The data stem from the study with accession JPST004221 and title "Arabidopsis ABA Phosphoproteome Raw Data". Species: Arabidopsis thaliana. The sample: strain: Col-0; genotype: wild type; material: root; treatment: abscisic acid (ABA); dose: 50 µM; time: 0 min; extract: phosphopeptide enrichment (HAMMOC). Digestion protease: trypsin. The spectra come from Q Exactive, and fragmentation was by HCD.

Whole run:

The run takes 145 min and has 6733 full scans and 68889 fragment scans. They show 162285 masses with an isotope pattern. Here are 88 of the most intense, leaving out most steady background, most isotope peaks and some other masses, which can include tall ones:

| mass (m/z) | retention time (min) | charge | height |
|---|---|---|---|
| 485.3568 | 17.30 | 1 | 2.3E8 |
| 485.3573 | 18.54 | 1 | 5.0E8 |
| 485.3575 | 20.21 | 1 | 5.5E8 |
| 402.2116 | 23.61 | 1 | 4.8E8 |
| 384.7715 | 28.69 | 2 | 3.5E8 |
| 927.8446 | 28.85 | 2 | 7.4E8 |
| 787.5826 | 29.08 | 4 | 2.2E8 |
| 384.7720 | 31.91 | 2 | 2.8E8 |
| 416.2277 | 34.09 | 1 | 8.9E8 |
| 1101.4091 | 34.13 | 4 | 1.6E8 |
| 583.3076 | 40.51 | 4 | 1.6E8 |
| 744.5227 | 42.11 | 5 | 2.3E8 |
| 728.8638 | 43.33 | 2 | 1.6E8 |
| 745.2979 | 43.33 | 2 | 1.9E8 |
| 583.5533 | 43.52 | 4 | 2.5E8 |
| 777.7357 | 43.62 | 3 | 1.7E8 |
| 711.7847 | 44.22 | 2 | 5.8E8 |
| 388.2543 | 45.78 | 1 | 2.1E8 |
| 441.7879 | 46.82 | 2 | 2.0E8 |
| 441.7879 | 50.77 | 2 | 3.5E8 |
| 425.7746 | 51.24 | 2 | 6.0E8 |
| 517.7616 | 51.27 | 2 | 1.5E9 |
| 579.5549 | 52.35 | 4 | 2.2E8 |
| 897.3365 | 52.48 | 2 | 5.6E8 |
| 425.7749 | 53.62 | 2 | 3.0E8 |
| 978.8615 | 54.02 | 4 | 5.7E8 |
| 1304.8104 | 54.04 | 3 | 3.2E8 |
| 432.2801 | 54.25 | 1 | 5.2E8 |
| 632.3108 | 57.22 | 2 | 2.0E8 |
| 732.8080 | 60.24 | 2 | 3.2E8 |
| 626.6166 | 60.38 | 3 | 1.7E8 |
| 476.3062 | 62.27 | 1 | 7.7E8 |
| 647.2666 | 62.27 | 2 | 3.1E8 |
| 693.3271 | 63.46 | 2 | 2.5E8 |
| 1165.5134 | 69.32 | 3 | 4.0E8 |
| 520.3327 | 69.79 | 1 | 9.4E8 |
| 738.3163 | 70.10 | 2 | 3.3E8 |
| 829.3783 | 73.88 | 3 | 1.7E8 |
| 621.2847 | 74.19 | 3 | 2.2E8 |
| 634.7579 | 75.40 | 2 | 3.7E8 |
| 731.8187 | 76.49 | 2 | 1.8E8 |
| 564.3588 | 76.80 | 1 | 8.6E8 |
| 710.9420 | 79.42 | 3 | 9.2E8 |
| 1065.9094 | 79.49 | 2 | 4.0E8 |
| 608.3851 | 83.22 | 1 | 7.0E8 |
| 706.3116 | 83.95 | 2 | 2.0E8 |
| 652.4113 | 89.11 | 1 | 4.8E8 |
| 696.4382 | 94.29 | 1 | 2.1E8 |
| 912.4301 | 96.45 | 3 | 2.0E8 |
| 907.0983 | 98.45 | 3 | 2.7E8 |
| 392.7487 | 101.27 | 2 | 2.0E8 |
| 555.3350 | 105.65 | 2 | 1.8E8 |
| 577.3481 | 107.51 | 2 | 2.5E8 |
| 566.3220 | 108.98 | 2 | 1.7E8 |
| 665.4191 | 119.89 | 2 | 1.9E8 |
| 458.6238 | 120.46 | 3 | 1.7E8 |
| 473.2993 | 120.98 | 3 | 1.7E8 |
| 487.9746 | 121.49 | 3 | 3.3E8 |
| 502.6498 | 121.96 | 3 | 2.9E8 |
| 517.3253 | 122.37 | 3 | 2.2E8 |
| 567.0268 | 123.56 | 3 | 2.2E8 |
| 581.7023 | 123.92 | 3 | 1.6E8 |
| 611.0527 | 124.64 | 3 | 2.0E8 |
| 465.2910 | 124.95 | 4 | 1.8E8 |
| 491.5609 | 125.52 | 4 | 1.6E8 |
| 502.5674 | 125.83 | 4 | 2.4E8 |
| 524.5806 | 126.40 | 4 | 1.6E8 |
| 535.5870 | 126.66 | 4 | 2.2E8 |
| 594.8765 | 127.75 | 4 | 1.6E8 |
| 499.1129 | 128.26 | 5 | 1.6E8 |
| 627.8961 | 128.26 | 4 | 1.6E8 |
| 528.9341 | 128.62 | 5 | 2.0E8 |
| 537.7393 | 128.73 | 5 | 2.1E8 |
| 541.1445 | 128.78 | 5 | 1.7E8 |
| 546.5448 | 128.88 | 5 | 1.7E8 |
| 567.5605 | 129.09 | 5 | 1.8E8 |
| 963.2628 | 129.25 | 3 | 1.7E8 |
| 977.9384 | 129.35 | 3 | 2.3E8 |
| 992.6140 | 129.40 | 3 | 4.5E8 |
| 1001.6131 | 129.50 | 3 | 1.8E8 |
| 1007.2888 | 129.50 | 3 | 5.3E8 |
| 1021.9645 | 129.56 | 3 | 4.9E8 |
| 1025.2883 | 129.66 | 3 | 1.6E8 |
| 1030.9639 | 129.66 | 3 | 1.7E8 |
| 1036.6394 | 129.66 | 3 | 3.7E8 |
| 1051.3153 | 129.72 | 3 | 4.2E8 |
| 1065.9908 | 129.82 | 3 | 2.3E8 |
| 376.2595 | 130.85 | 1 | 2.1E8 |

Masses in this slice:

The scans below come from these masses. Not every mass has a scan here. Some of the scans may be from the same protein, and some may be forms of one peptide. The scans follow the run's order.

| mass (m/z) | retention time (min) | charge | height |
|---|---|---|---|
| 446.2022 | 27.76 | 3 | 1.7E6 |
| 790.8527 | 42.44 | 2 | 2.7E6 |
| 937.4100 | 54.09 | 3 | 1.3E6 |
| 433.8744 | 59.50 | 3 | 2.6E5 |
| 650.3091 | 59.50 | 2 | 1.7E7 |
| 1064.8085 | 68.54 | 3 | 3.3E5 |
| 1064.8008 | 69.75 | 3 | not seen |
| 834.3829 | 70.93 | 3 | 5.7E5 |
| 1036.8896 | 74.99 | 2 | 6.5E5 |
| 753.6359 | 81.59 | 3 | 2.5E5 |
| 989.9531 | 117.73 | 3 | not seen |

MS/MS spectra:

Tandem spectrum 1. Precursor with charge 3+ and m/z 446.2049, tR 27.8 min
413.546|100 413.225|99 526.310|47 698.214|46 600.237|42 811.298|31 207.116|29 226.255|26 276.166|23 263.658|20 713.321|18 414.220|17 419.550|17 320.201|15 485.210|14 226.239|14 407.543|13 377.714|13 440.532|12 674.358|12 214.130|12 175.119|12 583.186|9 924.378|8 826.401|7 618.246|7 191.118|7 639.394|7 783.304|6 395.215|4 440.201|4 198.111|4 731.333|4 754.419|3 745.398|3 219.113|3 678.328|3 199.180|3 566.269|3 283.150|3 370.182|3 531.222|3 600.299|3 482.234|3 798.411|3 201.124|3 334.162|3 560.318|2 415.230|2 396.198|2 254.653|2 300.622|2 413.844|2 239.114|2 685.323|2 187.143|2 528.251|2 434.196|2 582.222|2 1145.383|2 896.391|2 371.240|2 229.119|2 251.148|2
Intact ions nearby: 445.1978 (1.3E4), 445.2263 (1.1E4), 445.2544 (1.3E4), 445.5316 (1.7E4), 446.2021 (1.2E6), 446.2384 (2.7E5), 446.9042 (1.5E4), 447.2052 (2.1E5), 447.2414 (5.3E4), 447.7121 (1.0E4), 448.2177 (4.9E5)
Assignments: 175.119 is y1, 198.111 is y3-H2O^2, 201.124 is int. DL-CO, 207.116 is y3^2, 214.130 is b2, 229.119 is int. DL, 239.114 is int. HT, 251.148 is int. LH, 254.653 is y4-H2O^2, 263.658 is y4^2, 276.166 is y2, 283.150 is b3-H3PO4, 300.622 is b6-H3PO4^2, 320.201 is y5^2, 370.182 is b4-H3PO4, 377.714 is y6^2, 395.215 is y3-H2O, 396.198 is y3-NH3, 413.225 is y3, 413.546 is parent-H3PO4^3, 440.201 is parent-H2O^3, 440.532 is parent-NH3^3, 482.234 is b9-H3PO4^2, 485.210 is b5-H3PO4, 526.310 is y4, 531.222 is b9^2, 583.186 is b5, 600.237 is b6-H3PO4, 639.394 is y5, 698.214 is b6, 713.321 is b7-H3PO4, 754.419 is y6, 783.304 is a7, 811.298 is b7, 826.401 is b8-H3PO4, 896.391 is a8, 924.378 is b8
Proposed peptide: RGS[Phospho]SDDLLHTR [75%]; else RGSS[Phospho]DDLLHTR [25%]
Localization is not certain.
Protein: CBL-interacting serine/threonine-protein kinase 16 (CIPK16, Q9SEZ7)

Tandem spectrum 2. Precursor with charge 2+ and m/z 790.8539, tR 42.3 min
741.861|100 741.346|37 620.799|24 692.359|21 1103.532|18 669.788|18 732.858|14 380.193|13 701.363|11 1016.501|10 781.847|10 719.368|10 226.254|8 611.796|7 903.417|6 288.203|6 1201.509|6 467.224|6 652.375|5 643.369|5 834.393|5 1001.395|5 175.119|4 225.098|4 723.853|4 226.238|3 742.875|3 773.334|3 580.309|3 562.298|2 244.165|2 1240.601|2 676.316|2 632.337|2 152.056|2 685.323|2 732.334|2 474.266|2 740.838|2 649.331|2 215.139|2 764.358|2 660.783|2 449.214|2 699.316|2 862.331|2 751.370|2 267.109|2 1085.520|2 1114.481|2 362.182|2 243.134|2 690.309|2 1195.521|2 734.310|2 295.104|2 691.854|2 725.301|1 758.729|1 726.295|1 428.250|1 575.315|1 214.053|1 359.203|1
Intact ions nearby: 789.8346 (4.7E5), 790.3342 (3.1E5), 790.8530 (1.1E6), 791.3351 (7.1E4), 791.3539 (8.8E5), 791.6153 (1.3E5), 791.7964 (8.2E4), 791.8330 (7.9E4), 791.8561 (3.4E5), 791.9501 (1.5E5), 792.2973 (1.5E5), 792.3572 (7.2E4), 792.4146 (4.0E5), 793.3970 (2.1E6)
Assignments: 175.119 is y1, 215.139 is a2, 225.098 is int. HS, 243.134 is b2, 267.109 is int. EH, 288.203 is y2, 362.182 is b3-H2O, 380.193 is b3, 449.214 is b4-H2O, 467.224 is b4, 474.266 is y4, 562.298 is b5-H2O, 575.315 is y5, 580.309 is b5, 620.799 is y12-H3PO4^2, 632.337 is y6, 649.331 is b6-H3PO4, 660.783 is y12-H2O^2, 669.788 is y12^2, 685.323 is y13-H3PO4^2, 701.363 is y7-H2O, 719.368 is y7, 725.301 is y13-H2O^2, 734.310 is y13^2, 741.861 is parent-H3PO4^2, 764.358 is b7-H3PO4, 781.847 is parent-H2O^2, 834.393 is y8, 862.331 is b7, 903.417 is y9-H3PO4, 1001.395 is y9, 1016.501 is y10-H3PO4, 1103.532 is y11-H3PO4, 1114.481 is y10, 1195.521 is b12-H3PO4, 1201.509 is y11, 1240.601 is y12-H3PO4
Proposed peptide: LEHSLS[Phospho]DSGTGELR [99%]
Protein: Phosphatidate phosphatase PAH1 (PAH1, Q9SF47)

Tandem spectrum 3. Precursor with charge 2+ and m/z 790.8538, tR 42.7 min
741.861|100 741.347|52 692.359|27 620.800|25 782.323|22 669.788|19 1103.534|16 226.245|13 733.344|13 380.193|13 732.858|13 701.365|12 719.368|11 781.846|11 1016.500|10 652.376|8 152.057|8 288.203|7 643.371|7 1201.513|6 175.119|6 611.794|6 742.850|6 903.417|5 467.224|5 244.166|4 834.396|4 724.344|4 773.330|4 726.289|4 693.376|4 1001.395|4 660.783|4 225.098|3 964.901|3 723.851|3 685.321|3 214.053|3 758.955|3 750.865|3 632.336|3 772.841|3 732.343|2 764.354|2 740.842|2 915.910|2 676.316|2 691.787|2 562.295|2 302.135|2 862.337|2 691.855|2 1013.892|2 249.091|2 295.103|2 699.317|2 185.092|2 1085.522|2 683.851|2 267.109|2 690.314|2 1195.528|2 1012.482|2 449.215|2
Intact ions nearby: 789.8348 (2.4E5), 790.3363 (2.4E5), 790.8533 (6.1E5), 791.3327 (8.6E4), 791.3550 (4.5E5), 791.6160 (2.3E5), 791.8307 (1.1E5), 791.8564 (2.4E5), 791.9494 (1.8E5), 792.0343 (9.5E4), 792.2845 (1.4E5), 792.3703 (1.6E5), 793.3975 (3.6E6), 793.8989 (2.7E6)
The same precursor as scan 2 and at about the same time. Recurring here: that scan's y1, y2, y6, y7, y8, y9, y11 and y12^2.
Assignments: 175.119 is y1, 225.098 is int. HS, 267.109 is int. EH, 288.203 is y2, 380.193 is b3, 449.215 is b4-H2O, 467.224 is b4, 562.295 is b5-H2O, 620.800 is y12-H3PO4^2, 632.336 is y6, 660.783 is y12-H2O^2, 669.788 is y12^2, 685.321 is y13-H3PO4^2, 701.365 is y7-H2O, 719.368 is y7, 741.861 is parent-H3PO4^2, 764.354 is b7-H3PO4, 781.846 is parent-H2O^2, 834.396 is y8, 862.337 is b7, 903.417 is y9-H3PO4, 1001.395 is y9, 1016.500 is y10-H3PO4, 1103.534 is y11-H3PO4, 1195.528 is b12-H3PO4, 1201.513 is y11
Proposed peptide: LEHSLS[Phospho]DSGTGELR [99%]
Protein: Phosphatidate phosphatase PAH1 (PAH1, Q9SF47)

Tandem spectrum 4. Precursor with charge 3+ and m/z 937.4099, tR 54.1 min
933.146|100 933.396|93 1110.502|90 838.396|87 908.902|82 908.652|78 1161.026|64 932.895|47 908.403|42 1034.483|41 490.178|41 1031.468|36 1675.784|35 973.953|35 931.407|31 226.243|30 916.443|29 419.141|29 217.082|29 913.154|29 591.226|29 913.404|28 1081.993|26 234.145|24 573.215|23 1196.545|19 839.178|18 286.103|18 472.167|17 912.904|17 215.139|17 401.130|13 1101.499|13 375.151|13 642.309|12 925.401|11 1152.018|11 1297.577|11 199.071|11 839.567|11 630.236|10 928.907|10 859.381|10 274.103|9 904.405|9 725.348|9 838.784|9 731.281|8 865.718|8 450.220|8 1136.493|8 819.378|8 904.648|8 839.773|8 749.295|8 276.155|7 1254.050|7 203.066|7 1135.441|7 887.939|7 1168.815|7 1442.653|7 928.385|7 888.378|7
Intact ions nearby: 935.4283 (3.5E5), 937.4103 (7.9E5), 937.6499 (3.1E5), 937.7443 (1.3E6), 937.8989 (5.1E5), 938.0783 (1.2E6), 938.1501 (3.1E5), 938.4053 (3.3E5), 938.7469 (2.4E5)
Assignments: -
Proposed peptide: unknown

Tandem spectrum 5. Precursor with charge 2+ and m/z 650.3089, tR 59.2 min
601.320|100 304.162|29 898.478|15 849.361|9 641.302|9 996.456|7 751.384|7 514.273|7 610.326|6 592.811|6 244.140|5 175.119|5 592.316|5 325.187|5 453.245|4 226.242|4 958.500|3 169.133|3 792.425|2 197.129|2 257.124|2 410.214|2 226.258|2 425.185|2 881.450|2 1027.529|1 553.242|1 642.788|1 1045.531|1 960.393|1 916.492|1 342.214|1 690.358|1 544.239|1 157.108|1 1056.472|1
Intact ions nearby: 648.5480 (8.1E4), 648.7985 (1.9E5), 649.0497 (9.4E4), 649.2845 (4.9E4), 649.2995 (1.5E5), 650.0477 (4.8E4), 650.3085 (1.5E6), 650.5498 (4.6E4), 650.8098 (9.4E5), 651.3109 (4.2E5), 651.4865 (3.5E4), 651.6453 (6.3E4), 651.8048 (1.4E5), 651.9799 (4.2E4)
Assignments: 157.108 is y1-H2O, 175.119 is y1, 244.140 is b2, 304.162 is y2, 410.214 is b4-H3PO4, 601.320 is parent-H3PO4^2, 641.302 is parent-H2O^2, 792.425 is y6, 898.478 is b8-H3PO4, 958.500 is y8-H3PO4, 996.456 is b8, 1027.529 is b9-H3PO4, 1045.531 is y9-H3PO4, 1056.472 is y8
Proposed peptide: RSPS[Phospho]FILDER [95%]
Protein: Translation initiation factor eIF2B subunit alpha (At1g72340, A0A1P8AVS2)

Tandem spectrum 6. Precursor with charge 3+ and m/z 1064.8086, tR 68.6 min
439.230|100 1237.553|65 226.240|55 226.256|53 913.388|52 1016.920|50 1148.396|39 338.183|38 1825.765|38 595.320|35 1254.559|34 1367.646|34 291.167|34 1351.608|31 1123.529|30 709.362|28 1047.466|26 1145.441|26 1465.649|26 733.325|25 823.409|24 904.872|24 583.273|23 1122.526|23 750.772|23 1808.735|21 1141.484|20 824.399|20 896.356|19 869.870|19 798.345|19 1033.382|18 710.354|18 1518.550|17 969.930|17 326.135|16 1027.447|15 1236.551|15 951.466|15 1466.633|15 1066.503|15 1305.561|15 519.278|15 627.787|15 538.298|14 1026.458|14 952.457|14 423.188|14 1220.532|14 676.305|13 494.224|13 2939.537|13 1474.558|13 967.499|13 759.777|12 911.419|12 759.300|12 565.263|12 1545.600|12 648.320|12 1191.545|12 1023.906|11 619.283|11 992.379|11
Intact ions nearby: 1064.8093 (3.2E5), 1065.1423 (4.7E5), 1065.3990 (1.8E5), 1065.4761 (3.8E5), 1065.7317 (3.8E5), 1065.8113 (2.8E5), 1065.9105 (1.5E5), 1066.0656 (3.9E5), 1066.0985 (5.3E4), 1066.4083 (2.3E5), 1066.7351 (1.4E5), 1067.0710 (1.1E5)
Assignments: 326.135 is b3-H2O, 338.183 is y2, 423.188 is b4-H2O, 439.230 is y3, 494.224 is b5-H2O, 538.298 is y4, 565.263 is b6-H2O, 583.273 is b6, 595.320 is y5, 619.283 is y11^2, 676.305 is y12^2, 709.362 is y6, 733.325 is y13^2, 823.409 is y7, 869.870 is y16^2, 896.356 is b9-NH3, 904.872 is y17-NH3^2, 913.388 is b9, 951.466 is y8, 969.930 is y18^2, 1026.458 is y19^2, 1027.447 is b10, 1066.503 is y9, 1123.529 is y10, 1141.484 is b11, 1220.532 is y11-NH3, 1236.551 is b12-H2O, 1237.553 is y11, 1254.559 is b12, 1305.561 is y24^2, 1351.608 is y12, 1367.646 is b13, 1465.649 is y13, 1808.735 is y17-NH3, 1825.765 is y17
Proposed peptide: EVDPAANDTNNLISGSENNNGN[Deamidated]QNNGVTYR [50%]; else EVDPAANDTNNLISGSENNN[Deamidated]GNQNNGVTYR [25%]; else EVDPAANDTNNLISGSENNNGNQNN[Deamidated]GVTYR [15%]; else EVDPAANDTNNLISGSENNNGNQN[Deamidated]NGVTYR [5%]
Localization is not certain.
Protein: Phosphatidate phosphatase PAH1 (PAH1, Q9SF47)

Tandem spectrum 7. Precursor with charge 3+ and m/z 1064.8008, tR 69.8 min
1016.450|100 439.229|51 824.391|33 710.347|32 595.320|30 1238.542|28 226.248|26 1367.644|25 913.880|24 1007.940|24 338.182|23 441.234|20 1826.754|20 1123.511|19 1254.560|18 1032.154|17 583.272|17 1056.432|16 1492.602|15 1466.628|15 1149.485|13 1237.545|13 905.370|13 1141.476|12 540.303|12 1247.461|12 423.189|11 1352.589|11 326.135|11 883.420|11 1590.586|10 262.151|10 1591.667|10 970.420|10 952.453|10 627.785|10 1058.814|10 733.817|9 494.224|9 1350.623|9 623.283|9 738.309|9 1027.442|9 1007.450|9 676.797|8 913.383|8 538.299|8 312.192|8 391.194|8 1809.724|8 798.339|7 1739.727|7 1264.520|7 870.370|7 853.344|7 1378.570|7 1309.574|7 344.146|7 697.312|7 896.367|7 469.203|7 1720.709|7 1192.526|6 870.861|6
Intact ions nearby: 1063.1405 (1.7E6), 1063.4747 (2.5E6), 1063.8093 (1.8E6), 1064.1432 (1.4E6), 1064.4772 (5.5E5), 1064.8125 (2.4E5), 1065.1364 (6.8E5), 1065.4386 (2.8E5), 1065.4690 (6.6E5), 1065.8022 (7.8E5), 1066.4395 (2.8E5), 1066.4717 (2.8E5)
Assignments: 326.135 is b3-H2O, 338.182 is y2, 344.146 is b3, 423.189 is b4-H2O, 439.229 is y3, 469.203 is int. PAAND, 494.224 is b5-H2O, 538.299 is y4, 583.272 is b6, 595.320 is y5, 697.312 is b7, 710.347 is y6, 824.391 is y7, 896.367 is b9-NH3, 913.383 is b9, 952.453 is y8, 1027.442 is b10, 1123.511 is y10, 1141.476 is b11, 1237.545 is y11, 1254.560 is b12, 1350.623 is b13-NH3, 1367.644 is b13
Proposed peptide: EVDPAANDTNNLISGSENNNGNQNN[Deamidated]GVTYR [99%]
Protein: Phosphatidate phosphatase PAH1 (PAH1, Q9SF47)

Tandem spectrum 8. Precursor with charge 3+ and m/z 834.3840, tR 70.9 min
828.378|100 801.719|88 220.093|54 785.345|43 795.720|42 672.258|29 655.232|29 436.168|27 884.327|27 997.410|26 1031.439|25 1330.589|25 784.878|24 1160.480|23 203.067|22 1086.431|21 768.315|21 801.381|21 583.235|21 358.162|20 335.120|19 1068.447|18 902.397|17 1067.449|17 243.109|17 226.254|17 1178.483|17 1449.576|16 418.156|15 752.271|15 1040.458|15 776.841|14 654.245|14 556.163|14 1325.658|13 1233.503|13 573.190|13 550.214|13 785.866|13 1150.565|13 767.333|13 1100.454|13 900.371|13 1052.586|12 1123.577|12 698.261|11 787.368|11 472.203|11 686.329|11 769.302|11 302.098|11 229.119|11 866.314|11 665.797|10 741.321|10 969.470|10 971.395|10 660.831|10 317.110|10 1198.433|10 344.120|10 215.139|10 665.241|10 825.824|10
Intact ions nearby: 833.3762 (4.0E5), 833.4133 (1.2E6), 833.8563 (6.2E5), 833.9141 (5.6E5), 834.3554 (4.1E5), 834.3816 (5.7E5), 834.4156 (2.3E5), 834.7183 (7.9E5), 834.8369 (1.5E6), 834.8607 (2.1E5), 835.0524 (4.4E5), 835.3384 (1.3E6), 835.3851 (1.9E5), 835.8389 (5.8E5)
Assignments: 215.139 is a2, 665.797 is y12^2, 787.368 is y7, 801.719 is parent-H3PO4^3, 828.378 is parent-H2O^3, 902.397 is y8, 1031.439 is y9, 1040.458 is b9-H2O, 1160.480 is y10, 1330.589 is y12
Proposed peptide: ELS[Phospho]LNHGQVIGLEEDTSSNHNK [90%]
Protein: Probable WRKY transcription factor 2 (WRKY2, Q9FG77)
Likely co-fragmented peptide: GGDNGGDVIDADFTDSN, charge 2, m/z 834.84; its peaks: 220.093 is y2, 335.120 is y3, 344.120 is b4, 436.168 is y4, 573.190 is b7, 583.235 is y5, 672.258 is b8, 698.261 is y6, 769.302 is y7, 785.345 is b9, 884.327 is y8, 900.371 is b10, 997.410 is y9, 1086.431 is b12, 1233.503 is b13, 1449.576 is b15

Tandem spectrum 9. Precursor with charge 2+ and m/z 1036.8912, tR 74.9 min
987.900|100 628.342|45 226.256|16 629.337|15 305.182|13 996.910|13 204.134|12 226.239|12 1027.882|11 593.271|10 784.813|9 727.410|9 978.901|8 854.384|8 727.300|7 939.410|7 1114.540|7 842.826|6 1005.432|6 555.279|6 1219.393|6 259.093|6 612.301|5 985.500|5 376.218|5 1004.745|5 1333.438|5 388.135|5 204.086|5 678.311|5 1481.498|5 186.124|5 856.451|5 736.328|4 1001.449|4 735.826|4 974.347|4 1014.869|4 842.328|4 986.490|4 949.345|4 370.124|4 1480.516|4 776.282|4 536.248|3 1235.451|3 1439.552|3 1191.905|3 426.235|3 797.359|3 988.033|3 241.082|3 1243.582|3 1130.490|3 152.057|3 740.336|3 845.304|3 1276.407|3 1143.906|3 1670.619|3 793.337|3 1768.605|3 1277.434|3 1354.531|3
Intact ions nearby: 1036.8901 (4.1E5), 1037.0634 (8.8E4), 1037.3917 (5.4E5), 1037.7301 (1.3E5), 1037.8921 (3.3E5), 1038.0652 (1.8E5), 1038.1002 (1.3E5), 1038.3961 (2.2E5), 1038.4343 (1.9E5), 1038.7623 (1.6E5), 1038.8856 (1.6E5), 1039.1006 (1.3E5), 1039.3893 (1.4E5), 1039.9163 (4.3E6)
Assignments: 186.124 is y2-H2O, 204.134 is y2, 305.182 is y3, 376.218 is y4, 536.248 is y5, 593.271 is y6, 678.311 is y13-H3PO4^2, 727.300 is y13^2, 735.826 is y14-H3PO4^2, 736.328 is y14-H3PO4^2 isotope, 740.336 is y7, 776.282 is b6, 784.813 is y14^2, 793.337 is y15-H3PO4^2, 797.359 is y8, 842.328 is y15^2, 842.826 is y15^2 isotope, 845.304 is b7-H3PO4, 854.384 is y9, 974.347 is b8-H3PO4, 987.900 is parent-H3PO4^2, 1001.449 is y10, 1027.882 is parent-H2O^2, 1130.490 is y11, 1219.393 is b9, 1235.451 is b11-H3PO4, 1276.407 is b10, 1333.438 is b11, 1439.552 is b13-H3PO4, 1480.516 is b12, 1670.619 is b15-H3PO4, 1768.605 is b15
Proposed peptide: [Gln->pyro-Glu]-QYDDDRS[Phospho]EFGGFGC[Carbamidomethyl]ATGK [99%]
Protein: Histone-binding protein MSI1 (MSI1, O22467)

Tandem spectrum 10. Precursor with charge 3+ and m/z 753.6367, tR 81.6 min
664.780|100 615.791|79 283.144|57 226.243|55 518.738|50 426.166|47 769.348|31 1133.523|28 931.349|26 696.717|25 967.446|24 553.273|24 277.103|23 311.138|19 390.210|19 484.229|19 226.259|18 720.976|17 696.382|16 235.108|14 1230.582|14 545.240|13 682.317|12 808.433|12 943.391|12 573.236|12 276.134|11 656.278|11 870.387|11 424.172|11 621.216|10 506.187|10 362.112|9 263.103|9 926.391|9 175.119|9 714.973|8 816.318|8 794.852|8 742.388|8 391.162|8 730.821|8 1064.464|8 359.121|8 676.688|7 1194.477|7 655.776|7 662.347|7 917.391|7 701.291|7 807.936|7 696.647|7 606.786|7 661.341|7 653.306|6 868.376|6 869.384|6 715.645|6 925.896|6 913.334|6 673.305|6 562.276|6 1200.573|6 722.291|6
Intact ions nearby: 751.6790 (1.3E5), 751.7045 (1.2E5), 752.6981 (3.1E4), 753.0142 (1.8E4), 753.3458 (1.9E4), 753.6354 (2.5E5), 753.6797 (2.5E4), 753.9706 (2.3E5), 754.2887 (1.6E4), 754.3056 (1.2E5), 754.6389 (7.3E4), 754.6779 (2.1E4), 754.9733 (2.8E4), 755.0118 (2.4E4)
Assignments: 175.119 is y1, 235.108 is int. DF-CO, 263.103 is int. DF, 276.134 is int. FQ, 283.144 is a2, 311.138 is b2, 359.121 is int. QDD, 362.112 is int. PPS[Phospho], 390.210 is y4, 391.162 is int. DFQ, 426.166 is b3, 484.229 is y9^2, 506.187 is int. DFQD, 518.738 is y10-H3PO4^2, 545.240 is a4, 553.273 is y5, 573.236 is b4, 615.791 is y12-H3PO4^2, 655.776 is y12-H2O^2, 656.278 is y12-H2O^2 isotope, 664.780 is y12^2, 673.305 is y13-H3PO4^2, 682.317 is y6, 701.291 is b5, 720.976 is parent-H3PO4^3, 722.291 is y13^2, 730.821 is y14-H3PO4^2, 769.348 is y7, 794.852 is y15-H3PO4^2, 816.318 is b6, 868.376 is y16-H3PO4^2, 870.387 is y8, 913.334 is b7-H2O, 925.896 is y17-H3PO4^2, 926.391 is y17-H3PO4^2 isotope, 931.349 is b7, 967.446 is y9, 1133.523 is y11-H3PO4, 1194.477 is b10-H3PO4, 1230.582 is y12-H3PO4
Proposed peptide: FYDFQDDPPS[Phospho]PTSEYGSAR [99%]
Protein: Phosphatidate phosphatase PAH1 (PAH1, Q9SF47)

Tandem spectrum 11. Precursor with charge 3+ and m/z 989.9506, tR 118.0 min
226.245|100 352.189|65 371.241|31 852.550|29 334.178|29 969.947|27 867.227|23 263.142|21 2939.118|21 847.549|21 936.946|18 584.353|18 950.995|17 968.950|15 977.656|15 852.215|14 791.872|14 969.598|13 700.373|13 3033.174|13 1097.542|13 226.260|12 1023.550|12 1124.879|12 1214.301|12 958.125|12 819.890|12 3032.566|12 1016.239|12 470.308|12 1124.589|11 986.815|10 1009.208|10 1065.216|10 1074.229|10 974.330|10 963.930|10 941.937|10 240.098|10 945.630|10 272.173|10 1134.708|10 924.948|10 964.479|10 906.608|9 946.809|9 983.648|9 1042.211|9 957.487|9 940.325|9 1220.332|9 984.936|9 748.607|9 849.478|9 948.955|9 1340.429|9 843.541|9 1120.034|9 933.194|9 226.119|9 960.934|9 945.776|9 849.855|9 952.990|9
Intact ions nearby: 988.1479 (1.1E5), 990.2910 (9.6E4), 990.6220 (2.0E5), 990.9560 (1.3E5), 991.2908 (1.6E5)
Assignments: -
Proposed peptide: not identified

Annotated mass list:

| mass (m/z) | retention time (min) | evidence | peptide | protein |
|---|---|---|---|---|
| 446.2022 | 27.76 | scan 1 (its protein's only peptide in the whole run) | RGS[Phospho]SDDLLHTR (site uncertain) | CIPK16 (rests on one peptide) |
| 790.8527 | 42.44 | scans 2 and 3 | LEHSLS[Phospho]DSGTGELR | PAH1 |
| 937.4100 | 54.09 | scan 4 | no label | - |
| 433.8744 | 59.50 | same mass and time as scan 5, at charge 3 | RSPS[Phospho]FILDER | Translation initiation factor eIF2B subunit alpha (A0A1P8AVS2) |
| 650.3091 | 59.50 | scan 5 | RSPS[Phospho]FILDER | Translation initiation factor eIF2B subunit alpha (A0A1P8AVS2) |
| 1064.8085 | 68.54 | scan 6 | EVDPAANDTNNLISGSENNNGN[Deamidated]QNNGVTYR (site uncertain) | PAH1 |
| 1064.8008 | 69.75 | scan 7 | EVDPAANDTNNLISGSENNNGNQNN[Deamidated]GVTYR | PAH1 |
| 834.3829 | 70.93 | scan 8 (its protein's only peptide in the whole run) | ELS[Phospho]LNHGQVIGLEEDTSSNHNK | WRKY2 (rests on one peptide) |
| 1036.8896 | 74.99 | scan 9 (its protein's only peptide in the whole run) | [Gln->pyro-Glu]-QYDDDRS[Phospho]EFGGFGC[Carbamidomethyl]ATGK | MSI1 (rests on one peptide) |
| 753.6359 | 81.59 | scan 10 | FYDFQDDPPS[Phospho]PTSEYGSAR | PAH1 |
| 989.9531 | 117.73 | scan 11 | no label | - |

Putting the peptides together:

- Scans 2, 3, 6, 7 and 10: 3 peptides of Phosphatidate phosphatase PAH1 (PAH1, Q9SF47). These scans cover residues 90-133 and 153-171 of its 904 residues.